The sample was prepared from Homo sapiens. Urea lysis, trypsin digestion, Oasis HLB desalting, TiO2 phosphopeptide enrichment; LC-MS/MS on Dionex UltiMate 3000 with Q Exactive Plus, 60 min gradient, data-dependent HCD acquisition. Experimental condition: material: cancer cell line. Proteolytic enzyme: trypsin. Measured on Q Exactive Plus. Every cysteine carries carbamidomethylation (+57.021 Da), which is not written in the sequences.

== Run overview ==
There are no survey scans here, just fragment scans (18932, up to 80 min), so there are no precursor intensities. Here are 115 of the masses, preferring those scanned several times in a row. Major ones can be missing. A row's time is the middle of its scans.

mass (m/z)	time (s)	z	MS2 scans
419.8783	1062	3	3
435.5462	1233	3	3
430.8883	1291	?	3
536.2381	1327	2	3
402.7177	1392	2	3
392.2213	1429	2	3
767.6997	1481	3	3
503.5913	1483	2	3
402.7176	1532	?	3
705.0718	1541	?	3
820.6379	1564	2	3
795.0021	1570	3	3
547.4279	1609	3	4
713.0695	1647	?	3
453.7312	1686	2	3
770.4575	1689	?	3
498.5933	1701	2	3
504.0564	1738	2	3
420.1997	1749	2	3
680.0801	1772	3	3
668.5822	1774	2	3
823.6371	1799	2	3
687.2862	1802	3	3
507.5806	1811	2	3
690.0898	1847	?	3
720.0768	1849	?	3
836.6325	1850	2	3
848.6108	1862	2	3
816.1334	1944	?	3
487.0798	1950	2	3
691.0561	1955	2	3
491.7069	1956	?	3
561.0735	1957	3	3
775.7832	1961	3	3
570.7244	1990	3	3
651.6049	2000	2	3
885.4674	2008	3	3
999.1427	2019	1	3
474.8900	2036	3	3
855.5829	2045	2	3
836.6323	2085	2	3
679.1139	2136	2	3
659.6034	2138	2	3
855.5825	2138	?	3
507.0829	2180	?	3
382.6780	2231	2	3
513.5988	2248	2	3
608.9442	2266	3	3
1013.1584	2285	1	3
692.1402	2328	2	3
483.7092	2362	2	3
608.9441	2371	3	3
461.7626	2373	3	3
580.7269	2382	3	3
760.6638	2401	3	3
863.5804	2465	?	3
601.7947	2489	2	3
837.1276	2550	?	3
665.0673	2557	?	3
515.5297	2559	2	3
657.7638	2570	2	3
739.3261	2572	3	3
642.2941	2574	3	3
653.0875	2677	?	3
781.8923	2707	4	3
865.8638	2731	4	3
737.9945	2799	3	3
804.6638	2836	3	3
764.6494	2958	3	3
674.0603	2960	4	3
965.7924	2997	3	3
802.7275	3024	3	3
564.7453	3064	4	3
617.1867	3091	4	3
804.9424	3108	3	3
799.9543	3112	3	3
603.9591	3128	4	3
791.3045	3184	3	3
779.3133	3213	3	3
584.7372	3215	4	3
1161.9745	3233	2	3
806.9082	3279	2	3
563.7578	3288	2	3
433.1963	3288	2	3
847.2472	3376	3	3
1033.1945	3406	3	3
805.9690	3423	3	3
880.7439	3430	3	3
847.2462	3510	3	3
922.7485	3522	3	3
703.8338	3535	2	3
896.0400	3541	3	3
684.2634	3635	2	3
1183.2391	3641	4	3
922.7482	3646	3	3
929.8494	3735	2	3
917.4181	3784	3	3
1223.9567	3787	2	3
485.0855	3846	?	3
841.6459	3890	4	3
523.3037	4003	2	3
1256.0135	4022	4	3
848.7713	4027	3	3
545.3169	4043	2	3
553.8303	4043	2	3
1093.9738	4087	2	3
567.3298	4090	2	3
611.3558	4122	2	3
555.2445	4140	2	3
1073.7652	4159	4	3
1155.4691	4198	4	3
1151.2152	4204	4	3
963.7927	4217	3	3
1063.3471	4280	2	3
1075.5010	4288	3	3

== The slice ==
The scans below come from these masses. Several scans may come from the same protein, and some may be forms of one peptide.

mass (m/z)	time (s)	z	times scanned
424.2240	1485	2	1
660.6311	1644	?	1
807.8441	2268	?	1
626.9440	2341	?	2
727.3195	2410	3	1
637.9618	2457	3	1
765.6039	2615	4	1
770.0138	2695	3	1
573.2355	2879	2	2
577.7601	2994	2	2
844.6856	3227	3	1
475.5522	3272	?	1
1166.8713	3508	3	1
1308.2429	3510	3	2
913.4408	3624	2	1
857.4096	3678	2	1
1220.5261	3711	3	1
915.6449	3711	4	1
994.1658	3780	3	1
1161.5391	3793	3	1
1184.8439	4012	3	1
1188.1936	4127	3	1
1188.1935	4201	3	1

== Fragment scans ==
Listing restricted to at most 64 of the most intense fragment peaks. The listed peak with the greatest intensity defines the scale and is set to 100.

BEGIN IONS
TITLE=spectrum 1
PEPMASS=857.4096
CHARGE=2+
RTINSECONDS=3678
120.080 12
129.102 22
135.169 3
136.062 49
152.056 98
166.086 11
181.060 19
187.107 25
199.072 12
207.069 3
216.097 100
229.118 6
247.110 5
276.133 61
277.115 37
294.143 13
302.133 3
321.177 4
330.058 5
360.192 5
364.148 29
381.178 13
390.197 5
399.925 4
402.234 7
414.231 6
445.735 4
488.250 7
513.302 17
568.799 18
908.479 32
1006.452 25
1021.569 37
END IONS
Suggested sequence: KLGDVS(+79.97)PTQIDVSQF
Estimated probability: 0.95
Protein: Microtubule-associated protein 1B (MAP1B, P46821)
Annotation:
ion	m/z
imm F	120.08
y1	166.09
y2-H2O	276.13
y2-NH3	277.12
y2	294.14
internal DVS	302.13
y3-NH3	364.15
y3	381.18
b4	414.23
b5	513.30
b11-H3PO4^2+	568.80
b9-H3PO4	908.48
b9	1006.45
b10-H3PO4	1021.57

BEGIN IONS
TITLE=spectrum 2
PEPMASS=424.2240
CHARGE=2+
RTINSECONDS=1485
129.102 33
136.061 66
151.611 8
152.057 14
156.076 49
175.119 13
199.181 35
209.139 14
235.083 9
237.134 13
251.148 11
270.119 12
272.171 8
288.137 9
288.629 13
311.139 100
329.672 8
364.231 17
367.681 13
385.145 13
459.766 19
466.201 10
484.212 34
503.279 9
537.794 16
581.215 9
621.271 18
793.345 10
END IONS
Suggested sequence: ILHVDNH
Estimated probability: 0.99
Protein: Proteasome subunit alpha type-1 (PSMA1, P25786)
Annotation:
ion	m/z
y1	156.08
a2	199.18
internal HV-CO	209.14
internal HV	237.13
internal LH	251.15
y2	270.12
y5^2+	311.14
b3	364.23
y6^2+	367.68
y3	385.15
y4-H2O	466.20
y4	484.21
y5	621.27

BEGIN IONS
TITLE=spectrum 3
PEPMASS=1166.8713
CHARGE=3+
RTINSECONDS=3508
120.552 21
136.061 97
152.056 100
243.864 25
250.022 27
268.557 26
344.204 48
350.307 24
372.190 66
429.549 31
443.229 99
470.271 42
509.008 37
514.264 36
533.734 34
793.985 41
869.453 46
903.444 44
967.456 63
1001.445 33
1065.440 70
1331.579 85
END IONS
Suggested sequence: (-17.03)-QFIAAQNLGPASGHGTPASSPSSSSLPSPM(+15.99)S(+79.97)PTPR
Estimated probability: 0.35
Runners-up: (-17.03)-QFIAAQNLGPASGHGTPASSPSSSSLPS(+79.97)PM(+15.99)SPTPR (0.20)
The peaks do not settle the modification site.
Protein: Palladin (PALLD, Q8WX93), if the peptide is right
Annotation (first sequence):
ion	m/z
b3	372.19
b4	443.23
y4	470.27
b5	514.26
b8	869.45
y9-H3PO4	967.46
y9-CH4SO	1001.45
y9	1065.44

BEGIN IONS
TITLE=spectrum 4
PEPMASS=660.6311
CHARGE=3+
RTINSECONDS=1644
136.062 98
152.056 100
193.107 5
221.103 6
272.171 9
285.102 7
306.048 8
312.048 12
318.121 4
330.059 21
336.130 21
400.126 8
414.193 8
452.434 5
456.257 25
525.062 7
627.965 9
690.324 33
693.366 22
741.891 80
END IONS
Suggested sequence: HM(+15.99)DPPPAPVQDRS(+79.97)PSPR
Estimated probability: 0.80
Runners-up: HM(+15.99)DPPPAPVQDRSPS(+79.97)PR (0.05)
The peaks do not settle the modification site.
Protein: Microtubule-associated protein 1B (MAP1B, P46821)
Annotation (first sequence):
ion	m/z
b2-CH4SO	221.10
y2	272.17
b2	285.10
b3-CH4SO	336.13
b3	400.13
y4	456.26
precursor-H3PO4^3+	627.97
y13-H3PO4^2+	693.37
y14-H3PO4^2+	741.89

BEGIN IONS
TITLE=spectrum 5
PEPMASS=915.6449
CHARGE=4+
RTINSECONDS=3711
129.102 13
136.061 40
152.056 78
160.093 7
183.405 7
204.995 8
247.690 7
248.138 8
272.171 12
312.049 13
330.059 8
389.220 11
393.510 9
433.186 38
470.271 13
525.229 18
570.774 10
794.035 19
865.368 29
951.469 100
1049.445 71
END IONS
Suggested sequence: QFIAAQNLGPASGHGT(+79.97)PASS(+79.97)PSSSSLPSPMS(+79.97)PTPR
Estimated probability: 0.15
Runners-up: QFIAAQNLGPAS(+79.97)GHGTPASS(+79.97)PSSSSLPSPMS(+79.97)PTPR (0.10)
The peaks do not settle the modification site.
Protein: Palladin (PALLD, Q8WX93), if the peptide is right
Annotation (first sequence):
ion	m/z
a2	248.14
y2	272.17
b3	389.22
y7^2+	433.19
y4	470.27
y9^2+	525.23
y7	865.37
y9-H3PO4	951.47
y9	1049.45

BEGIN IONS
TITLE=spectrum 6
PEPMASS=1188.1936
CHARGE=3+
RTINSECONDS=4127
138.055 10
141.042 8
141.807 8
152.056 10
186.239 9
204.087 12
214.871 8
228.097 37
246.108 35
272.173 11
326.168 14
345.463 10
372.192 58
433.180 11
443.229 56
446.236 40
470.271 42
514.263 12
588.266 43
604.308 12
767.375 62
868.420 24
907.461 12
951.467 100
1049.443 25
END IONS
Suggested sequence: (-17.03)-QFIAAQNLGPASGHGT(+79.97)PASSPSSSSLPSPMS(+79.97)PTPR
Estimated probability: 0.15
Runners-up: (-17.03)-QFIAAQNLGPASGHGTPASS(+79.97)PSSSSLPSPMS(+79.97)PTPR (0.10); (-17.03)-QFIAAQNLGPAS(+79.97)GHGTPASSPSSSSLPSPMS(+79.97)PTPR (0.05)
The peaks do not settle the modification site.
Protein: Palladin (PALLD, Q8WX93), if the peptide is right
Annotation (first sequence):
ion	m/z
internal ASS-H2O	228.10
internal ASS	246.11
y2	272.17
b3	372.19
y7^2+	433.18
b4	443.23
y4	470.27
b5	514.26
y7-H3PO4	767.38
y9-H3PO4	951.47
y9	1049.44

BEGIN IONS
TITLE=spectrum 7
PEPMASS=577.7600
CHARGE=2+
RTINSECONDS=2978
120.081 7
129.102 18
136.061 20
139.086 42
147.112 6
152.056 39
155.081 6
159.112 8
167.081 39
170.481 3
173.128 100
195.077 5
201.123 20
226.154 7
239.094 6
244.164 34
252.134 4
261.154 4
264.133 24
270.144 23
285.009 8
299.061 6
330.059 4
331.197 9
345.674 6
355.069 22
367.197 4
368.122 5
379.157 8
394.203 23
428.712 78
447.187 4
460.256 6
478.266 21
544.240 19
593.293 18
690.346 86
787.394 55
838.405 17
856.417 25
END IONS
Suggested sequence: SIS(+79.97)PPDFSPK
Estimated probability: 0.99
Protein: Microtubule-associated protein 1B (MAP1B, P46821)
Annotation:
ion	m/z
imm F	120.08
y1-H2O	129.10
y1	147.11
a2	173.13
b2	201.12
y2-H2O	226.15
y2	244.16
b3-H3PO4	270.14
y3	331.20
y6^2+	345.67
b4-H3PO4	367.20
b3	368.12
y7^2+	394.20
y8-H3PO4^2+	428.71
internal PDFS	447.19
y4-H2O	460.26
y4	478.27
internal PPDFS	544.24
y5	593.29
y6	690.35
y7	787.39
y8-H3PO4	856.42

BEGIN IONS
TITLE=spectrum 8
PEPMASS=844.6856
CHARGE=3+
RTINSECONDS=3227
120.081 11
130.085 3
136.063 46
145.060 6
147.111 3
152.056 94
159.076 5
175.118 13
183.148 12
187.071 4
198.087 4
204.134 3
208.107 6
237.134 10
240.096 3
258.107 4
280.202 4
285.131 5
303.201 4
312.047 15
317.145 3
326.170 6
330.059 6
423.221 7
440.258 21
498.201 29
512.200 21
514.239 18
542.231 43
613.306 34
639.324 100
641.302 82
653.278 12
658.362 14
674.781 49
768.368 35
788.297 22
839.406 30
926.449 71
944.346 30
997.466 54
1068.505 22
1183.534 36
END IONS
Suggested sequence: unknown

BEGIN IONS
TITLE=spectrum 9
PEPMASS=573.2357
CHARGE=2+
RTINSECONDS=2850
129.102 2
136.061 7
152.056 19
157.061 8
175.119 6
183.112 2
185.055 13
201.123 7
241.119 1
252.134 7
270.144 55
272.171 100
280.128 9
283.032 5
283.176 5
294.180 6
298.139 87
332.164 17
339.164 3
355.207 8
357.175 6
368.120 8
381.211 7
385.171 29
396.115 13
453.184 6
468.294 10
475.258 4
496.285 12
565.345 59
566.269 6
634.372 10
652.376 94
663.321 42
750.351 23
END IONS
Suggested sequence: S(+79.97)DISPLT(+79.97)PR
Estimated probability: 0.99
Protein: Microtubule-associated protein 1B (MAP1B, P46821)
Annotation:
ion	m/z
y1	175.12
internal IS-H2O	183.11
b2-H3PO4	185.06
internal IS	201.12
y2	272.17
b2	283.03
y5-H3PO4^2+	283.18
b3-H3PO4	298.14
y5^2+	332.16
y3-H3PO4	355.21
a3	368.12
b4-H3PO4	385.17
b3	396.12
y3	453.18
y4-H3PO4	468.29
y5-H3PO4	565.35
y4	566.27
y6-H3PO4	652.38
y5	663.32
y6	750.35

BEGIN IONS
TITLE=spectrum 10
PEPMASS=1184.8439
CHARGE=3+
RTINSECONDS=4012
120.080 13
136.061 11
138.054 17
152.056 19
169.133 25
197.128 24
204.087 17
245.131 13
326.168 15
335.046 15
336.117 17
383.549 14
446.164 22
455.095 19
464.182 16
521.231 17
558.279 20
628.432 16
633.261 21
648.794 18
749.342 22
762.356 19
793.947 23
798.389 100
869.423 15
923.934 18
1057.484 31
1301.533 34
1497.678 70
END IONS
Suggested sequence: LERS(+79.97)PVDESGDEVQYGDVPVEN(+0.98)GMAPFFEMK
Estimated probability: 0.90
Protein: Palladin (PALLD, Q8WX93)
Annotation:
ion	m/z
imm F	120.08
internal PV-CO	169.13
internal PV	197.13
internal PF	245.13
internal YGD	336.12
internal QYGD	464.18
b11^2+	633.26
b12-H3PO4^2+	648.79
y13^2+	749.34
b6	762.36
y6	798.39
y7	869.42
y9	1057.48
y13	1497.68

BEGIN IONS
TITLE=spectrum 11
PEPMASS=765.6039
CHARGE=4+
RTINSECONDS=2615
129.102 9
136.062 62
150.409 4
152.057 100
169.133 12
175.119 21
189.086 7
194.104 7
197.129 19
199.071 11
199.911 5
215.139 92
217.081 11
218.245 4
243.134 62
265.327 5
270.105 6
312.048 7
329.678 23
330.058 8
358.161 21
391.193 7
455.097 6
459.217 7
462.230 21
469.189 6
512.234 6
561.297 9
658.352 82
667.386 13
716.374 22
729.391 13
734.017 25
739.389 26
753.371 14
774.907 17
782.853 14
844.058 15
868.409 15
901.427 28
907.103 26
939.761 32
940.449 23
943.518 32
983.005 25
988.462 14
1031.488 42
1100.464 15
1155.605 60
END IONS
Suggested sequence: LEDTAGDTGHSSLEAPRS(+79.97)PDTLAPVASER
Estimated probability: 0.99
Protein: CBP80/20-dependent translation initiation factor (CTIF, O43310)
Annotation:
ion	m/z
internal PV-CO	169.13
y1	175.12
internal DT-CO	189.09
internal PV	197.13
internal DT-H2O	199.07
a2	215.14
internal DT	217.08
b2	243.13
y6^2+	329.68
b3	358.16
y3	391.19
y4	462.23
b5-H2O	512.23
y5	561.30
y6	658.35
y7	729.39
y20^3+	734.02
y14-H3PO4^2+	739.39
y15-H3PO4^2+	774.91
y24^3+	844.06
y26^3+	901.43
y27^3+	939.76
y9	943.52
y19-H3PO4^2+	983.01
b21-H2O^2+	1100.46
y11	1155.61

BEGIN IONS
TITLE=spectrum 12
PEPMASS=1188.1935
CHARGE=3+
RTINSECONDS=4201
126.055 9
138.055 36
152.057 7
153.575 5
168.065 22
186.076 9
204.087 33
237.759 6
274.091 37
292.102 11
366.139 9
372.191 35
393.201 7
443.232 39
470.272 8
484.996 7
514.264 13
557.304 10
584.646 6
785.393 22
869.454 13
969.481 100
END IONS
Suggested sequence: not identified

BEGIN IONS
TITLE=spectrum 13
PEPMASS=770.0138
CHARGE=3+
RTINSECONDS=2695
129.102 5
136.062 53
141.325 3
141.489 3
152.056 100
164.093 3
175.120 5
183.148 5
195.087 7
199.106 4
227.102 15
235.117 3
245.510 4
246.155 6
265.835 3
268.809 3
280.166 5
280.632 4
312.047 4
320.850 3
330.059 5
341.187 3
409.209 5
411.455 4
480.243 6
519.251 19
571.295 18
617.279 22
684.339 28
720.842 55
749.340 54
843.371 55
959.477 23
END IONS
Suggested sequence: HGGPGPGGPEPELS(+79.97)PITEGSEAR
Estimated probability: 0.90
Protein: RelA-associated inhibitor (PPP1R13L, Q8WUF5)
Annotation:
ion	m/z
y1	175.12
b2	195.09
internal PE-CO	199.11
internal PE	227.10
y2	246.16
b7^2+	280.63
y9^2+	480.24
y5	519.25
y11-H3PO4^2+	571.30
b8	617.28
y13-H3PO4^2+	684.34
y7	749.34
b10	843.37
y9	959.48

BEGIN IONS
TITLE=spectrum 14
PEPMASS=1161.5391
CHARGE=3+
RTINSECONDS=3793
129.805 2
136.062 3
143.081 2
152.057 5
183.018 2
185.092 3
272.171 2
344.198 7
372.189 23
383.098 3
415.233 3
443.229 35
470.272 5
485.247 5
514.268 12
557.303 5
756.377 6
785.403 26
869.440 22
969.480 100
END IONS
Suggested sequence: (-17.03)-QFIAAQNLGPASGHGTPASS(+79.97)PSSSSLPSPMSPTPR
Estimated probability: 0.30
Runners-up: (-17.03)-QFIAAQNLGPASGHGT(+79.97)PASSPSSSSLPSPMSPTPR (0.15); (-17.03)-QFIAAQNLGPASGHGTPASSPSSS(+79.97)SLPSPMSPTPR (0.10); (-17.03)-QFIAAQNLGPASGHGTPASSPSS(+79.97)SSLPSPMSPTPR (0.10)
The peaks do not settle the modification site.
Protein: Palladin (PALLD, Q8WX93), if the peptide is right
Annotation (first sequence):
ion	m/z
internal AA	143.08
internal PS	185.09
y2	272.17
a3	344.20
b3	372.19
a4	415.23
b4	443.23
y4	470.27
y9^2+	485.25
b5	514.27
y5	557.30
b7	756.38
y7	785.40
b8	869.44
y9	969.48

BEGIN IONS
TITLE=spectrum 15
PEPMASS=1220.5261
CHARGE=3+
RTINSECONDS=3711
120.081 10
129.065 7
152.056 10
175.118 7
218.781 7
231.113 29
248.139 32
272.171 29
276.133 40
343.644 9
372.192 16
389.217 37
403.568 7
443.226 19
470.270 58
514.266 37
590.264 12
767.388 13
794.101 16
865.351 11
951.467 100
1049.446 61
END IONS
Suggested sequence: QFIAAQNLGPASGHGT(+79.97)PASS(+79.97)PSSSSLPSPMS(+79.97)PTPR
Estimated probability: 0.15
Runners-up: QFIAAQNLGPAS(+79.97)GHGTPASS(+79.97)PSSSSLPSPMS(+79.97)PTPR (0.10)
The peaks do not settle the modification site.
Protein: Palladin (PALLD, Q8WX93), if the peptide is right
Annotation (first sequence):
ion	m/z
imm F	120.08
y1	175.12
a2	248.14
y2	272.17
b2	276.13
b3-NH3	372.19
b3	389.22
b4-NH3	443.23
y4	470.27
b5-NH3	514.27
y7-H3PO4	767.39
y9-H3PO4	951.47
y9	1049.45

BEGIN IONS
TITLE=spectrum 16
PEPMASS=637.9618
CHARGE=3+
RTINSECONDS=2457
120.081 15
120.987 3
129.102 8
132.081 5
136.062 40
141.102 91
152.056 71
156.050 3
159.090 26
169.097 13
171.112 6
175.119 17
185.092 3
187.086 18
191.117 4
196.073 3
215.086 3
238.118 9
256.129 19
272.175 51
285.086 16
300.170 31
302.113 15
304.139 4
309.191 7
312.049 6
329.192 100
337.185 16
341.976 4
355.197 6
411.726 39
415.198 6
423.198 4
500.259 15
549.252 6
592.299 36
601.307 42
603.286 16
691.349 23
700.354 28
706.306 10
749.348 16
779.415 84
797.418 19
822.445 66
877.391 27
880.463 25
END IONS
Suggested sequence: IWDPTPSHTPAGAAT(+79.97)PGR
Estimated probability: 0.90
Protein: Splicing factor 3B subunit 1 (SF3B1, O75533)
Annotation:
ion	m/z
internal PA-CO	141.10
imm W	159.09
internal PA	169.10
y1	175.12
internal PS	185.09
a2	272.18
b2	300.17
internal WD	302.11
y3	329.19
b3	415.20
internal TPSH	423.20
y11-H2O^2+	549.25
y13-H3PO4^2+	601.31
y15-H3PO4^2+	700.35
y15^2+	749.35
y9-H3PO4	779.42
y9	877.39
y10-H3PO4	880.46

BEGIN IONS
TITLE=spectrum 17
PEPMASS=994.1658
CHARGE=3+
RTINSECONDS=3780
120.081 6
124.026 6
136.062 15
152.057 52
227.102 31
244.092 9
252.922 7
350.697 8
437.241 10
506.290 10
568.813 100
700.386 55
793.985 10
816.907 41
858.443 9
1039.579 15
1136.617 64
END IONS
Suggested sequence: NELS(+79.97)NSILSLQPEPEIPPELPPPRPH
Estimated probability: 0.20
Runners-up: NELSNSILS(+79.97)LQPEPEIPPELPPPRPH (0.20); NELSNS(+79.97)ILSLQPEPEIPPELPPPRPH (0.15)
The peaks do not settle the modification site.
Protein: Ras-related protein Rab-12 (RAB12, Q6IQ22), if the peptide is right
Annotation (first sequence):
ion	m/z
internal PE	227.10
b2	244.09
y6^2+	350.70
internal PEIP	437.24
y10^2+	568.81
y6	700.39
y10	1136.62

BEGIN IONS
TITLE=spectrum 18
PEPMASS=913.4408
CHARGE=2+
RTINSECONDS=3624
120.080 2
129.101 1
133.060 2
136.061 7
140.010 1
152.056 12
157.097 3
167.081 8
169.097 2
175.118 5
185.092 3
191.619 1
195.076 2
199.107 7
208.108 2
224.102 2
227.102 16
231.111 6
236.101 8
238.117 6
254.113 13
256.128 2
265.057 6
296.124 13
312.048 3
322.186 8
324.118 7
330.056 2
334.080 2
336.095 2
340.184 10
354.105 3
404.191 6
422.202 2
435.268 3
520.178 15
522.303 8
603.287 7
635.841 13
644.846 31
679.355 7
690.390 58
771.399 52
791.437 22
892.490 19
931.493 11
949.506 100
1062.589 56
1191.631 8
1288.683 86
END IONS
Suggested sequence: VSS(+79.97)PSPELGTTPASIFR
Estimated probability: 0.80
Runners-up: VSSPS(+79.97)PELGTTPASIFR (0.15)
The peaks do not settle the modification site.
Protein: GAS2-like protein 1 (GAS2L1, Q99501)
Annotation (first sequence):
ion	m/z
imm F	120.08
internal PS-CO	157.10
internal PS-H2O	167.08
b2-H2O	169.10
y1	175.12
internal PS	185.09
internal TP	199.11
internal PE	227.10
b3-H3PO4	256.13
internal S(+79.97)P	265.06
y2	322.19
b3-H2O	336.10
internal PEL	340.18
b3	354.11
y3	435.27
b5-H2O	520.18
y4	522.30
y12-H2O^2+	635.84
y12^2+	644.85
y13-H2O^2+	679.36
y6	690.39
y15-H3PO4^2+	771.40
y7	791.44
y8	892.49
y9-H2O	931.49
y9	949.51
y10	1062.59
y11	1191.63
y12	1288.68

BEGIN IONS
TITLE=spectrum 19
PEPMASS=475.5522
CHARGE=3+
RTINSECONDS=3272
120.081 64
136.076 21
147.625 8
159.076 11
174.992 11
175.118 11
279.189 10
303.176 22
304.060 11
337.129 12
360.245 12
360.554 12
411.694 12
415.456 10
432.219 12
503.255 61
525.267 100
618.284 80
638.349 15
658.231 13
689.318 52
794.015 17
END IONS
Suggested sequence: AS(+79.97)LEAAIADAEQR
Estimated probability: 0.99
Protein: Keratin, type II cytoskeletal 8 (KRT8, P05787) (or a close relative)
Annotation:
ion	m/z
y1	175.12
y2	303.18
y3	432.22
y4	503.26
b6-H3PO4	525.27
y5	618.28
b7-H3PO4	638.35
y6	689.32

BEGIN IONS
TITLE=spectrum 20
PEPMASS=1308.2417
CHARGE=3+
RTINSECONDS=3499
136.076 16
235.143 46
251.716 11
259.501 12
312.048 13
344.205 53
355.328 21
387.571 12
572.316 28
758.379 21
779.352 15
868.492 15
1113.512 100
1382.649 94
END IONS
Suggested sequence: YVEPPEMIGPMRPEQFS(+79.97)DEVEPATPEEGEPATQR
Estimated probability: 0.50
Runners-up: Y(+79.97)VEPPEMIGPMRPEQFSDEVEPATPEEGEPATQR (0.05)
The peaks do not settle the modification site.
Protein: G antigen 13 (GAGE13, Q4V321) (or a close relative), if the peptide is right
Annotation (first sequence):
ion	m/z
imm Y	136.08
a2	235.14
y5	572.32
y7	758.38
b10	1113.51
y13	1382.65

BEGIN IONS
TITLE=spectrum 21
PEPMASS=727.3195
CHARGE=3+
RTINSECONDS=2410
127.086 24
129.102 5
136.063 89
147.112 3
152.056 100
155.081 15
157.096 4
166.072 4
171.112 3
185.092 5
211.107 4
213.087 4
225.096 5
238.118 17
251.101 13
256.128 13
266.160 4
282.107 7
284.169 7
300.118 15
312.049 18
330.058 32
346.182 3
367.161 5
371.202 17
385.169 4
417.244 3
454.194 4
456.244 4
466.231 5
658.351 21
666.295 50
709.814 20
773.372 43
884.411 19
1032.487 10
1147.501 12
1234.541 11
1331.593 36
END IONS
Suggested sequence: GPTEVDYSPSDMQDSSLSHK
Estimated probability: 0.99
Protein: Microtubule-associated protein 1B (MAP1B, P46821)
Annotation:
ion	m/z
a2	127.09
y1-H2O	129.10
y1	147.11
b2	155.08
internal SP-CO	157.10
internal SP	185.09
internal SH	225.10
b3-H2O	238.12
internal YS	251.10
b3	256.13
y2-H2O	266.16
internal PSD-H2O	282.11
y2	284.17
internal PSD	300.12
b4-H2O	367.16
y3	371.20
b4	385.17
b5-H2O	466.23
y6	658.35
y12^2+	666.30
y13^2+	709.81
y7	773.37
y8-NH3	884.41
y9	1032.49
y10	1147.50
y11	1234.54
y12	1331.59

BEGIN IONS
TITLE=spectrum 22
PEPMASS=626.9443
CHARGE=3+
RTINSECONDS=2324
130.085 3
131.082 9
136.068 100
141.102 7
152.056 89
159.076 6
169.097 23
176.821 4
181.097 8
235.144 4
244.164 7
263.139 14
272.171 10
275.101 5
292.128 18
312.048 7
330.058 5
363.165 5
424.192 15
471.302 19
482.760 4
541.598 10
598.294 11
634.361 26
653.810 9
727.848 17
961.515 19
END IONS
Suggested sequence: SAPAMQSSGS(+79.97)FNYARPK
Estimated probability: 0.40
Runners-up: SAPAMQS(+79.97)SGSFNYARPK (0.25); SAPAMQSS(+79.97)GSFNYARPK (0.25)
The peaks do not settle the modification site.
Protein: Palladin (PALLD, Q8WX93)
Annotation (first sequence):
ion	m/z
y1-NH3	130.09
a2	131.08
b2	159.08
y2	244.16
y4	471.30
y8-H3PO4^2+	482.76
y11-H3PO4^2+	598.29
y5	634.36
y13-H3PO4^2+	727.85

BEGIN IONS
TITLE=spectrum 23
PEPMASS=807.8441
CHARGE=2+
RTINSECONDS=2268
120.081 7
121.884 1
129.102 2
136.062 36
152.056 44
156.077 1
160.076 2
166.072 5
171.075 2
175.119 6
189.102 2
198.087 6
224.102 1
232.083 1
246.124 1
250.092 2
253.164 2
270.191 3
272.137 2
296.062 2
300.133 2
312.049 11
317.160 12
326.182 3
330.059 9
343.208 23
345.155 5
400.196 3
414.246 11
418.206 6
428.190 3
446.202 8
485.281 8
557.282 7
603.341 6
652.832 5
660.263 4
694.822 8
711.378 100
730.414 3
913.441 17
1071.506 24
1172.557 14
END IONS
Suggested sequence: AGS(+79.97)FTGTSDPEAAPAR
Estimated probability: 0.99
Protein: Centrosomal protein of 170 kDa protein B (CEP170B, Q9Y4F5)
Annotation:
ion	m/z
imm F	120.08
y1	175.12
b3-H3PO4	198.09
b3	296.06
y3-NH3	326.18
y3	343.21
b4-H3PO4	345.16
y4	414.25
b5-H3PO4	446.20
y5	485.28
y14-H3PO4^2+	694.82
y7	711.38
y9	913.44
y11	1071.51
y12	1172.56

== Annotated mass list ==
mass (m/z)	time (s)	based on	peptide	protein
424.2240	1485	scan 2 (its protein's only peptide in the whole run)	ILHVDNH	PSMA1 (rests on one peptide)
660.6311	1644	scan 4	HM(+15.99)DPPPAPVQDRS(+79.97)PSPR (site uncertain)	MAP1B
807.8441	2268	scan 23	AGS(+79.97)FTGTSDPEAAPAR	CEP170B
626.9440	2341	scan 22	SAPAMQSSGS(+79.97)FNYARPK (site uncertain)	PALLD
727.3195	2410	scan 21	GPTEVDYSPSDMQDSSLSHK	MAP1B
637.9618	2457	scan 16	IWDPTPSHTPAGAAT(+79.97)PGR	SF3B1
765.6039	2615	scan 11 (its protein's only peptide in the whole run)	LEDTAGDTGHSSLEAPRS(+79.97)PDTLAPVASER	CTIF (rests on one peptide)
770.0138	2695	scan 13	HGGPGPGGPEPELS(+79.97)PITEGSEAR	PPP1R13L
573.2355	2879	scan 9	S(+79.97)DISPLT(+79.97)PR	MAP1B
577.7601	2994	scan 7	SIS(+79.97)PPDFSPK	MAP1B
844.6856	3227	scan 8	not assigned	-
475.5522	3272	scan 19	AS(+79.97)LEAAIADAEQR	KRT8 (or a close relative)
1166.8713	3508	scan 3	(-17.03)-QFIAAQNLGPASGHGTPASSPSSSSLPSPM(+15.99)S(+79.97)PTPR (only a guess)	PALLD, if the peptide is right
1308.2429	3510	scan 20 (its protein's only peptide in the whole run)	YVEPPEMIGPMRPEQFS(+79.97)DEVEPATPEEGEPATQR (uncertain)	GAGE13 (or a close relative), if the peptide is right (rests on one peptide)
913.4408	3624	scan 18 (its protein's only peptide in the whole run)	VSS(+79.97)PSPELGTTPASIFR (site uncertain)	GAS2L1 (rests on one peptide)
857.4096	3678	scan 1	KLGDVS(+79.97)PTQIDVSQF	MAP1B
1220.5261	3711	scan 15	QFIAAQNLGPASGHGT(+79.97)PASS(+79.97)PSSSSLPSPMS(+79.97)PTPR (only a guess)	PALLD, if the peptide is right
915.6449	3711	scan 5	QFIAAQNLGPASGHGT(+79.97)PASS(+79.97)PSSSSLPSPMS(+79.97)PTPR (only a guess)	PALLD, if the peptide is right
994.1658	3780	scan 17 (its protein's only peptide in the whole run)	NELS(+79.97)NSILSLQPEPEIPPELPPPRPH (only a guess)	RAB12, if the peptide is right (rests on one peptide)
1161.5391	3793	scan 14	(-17.03)-QFIAAQNLGPASGHGTPASS(+79.97)PSSSSLPSPMSPTPR (only a guess)	PALLD, if the peptide is right
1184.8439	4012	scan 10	LERS(+79.97)PVDESGDEVQYGDVPVEN(+0.98)GMAPFFEMK	PALLD
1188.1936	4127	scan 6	(-17.03)-QFIAAQNLGPASGHGT(+79.97)PASSPSSSSLPSPMS(+79.97)PTPR (only a guess)	PALLD, if the peptide is right
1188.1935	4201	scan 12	not assigned	-

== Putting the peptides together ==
- Scans 1, 4, 7, 9 and 21: 5 peptides of Microtubule-associated protein 1B (MAP1B, P46821). These scans cover residues 1496-1510, 1618-1627, 1683-1702, 1782-1790 and 2197-2213 of its 2468 residues.
- Scans 10 and 22: 2 peptides of Palladin (PALLD, Q8WX93). These scans cover residues 719-735 and 976-1006 of its 1383 residues. Scans 3, 5, 6, 14 and 15 may belong here too.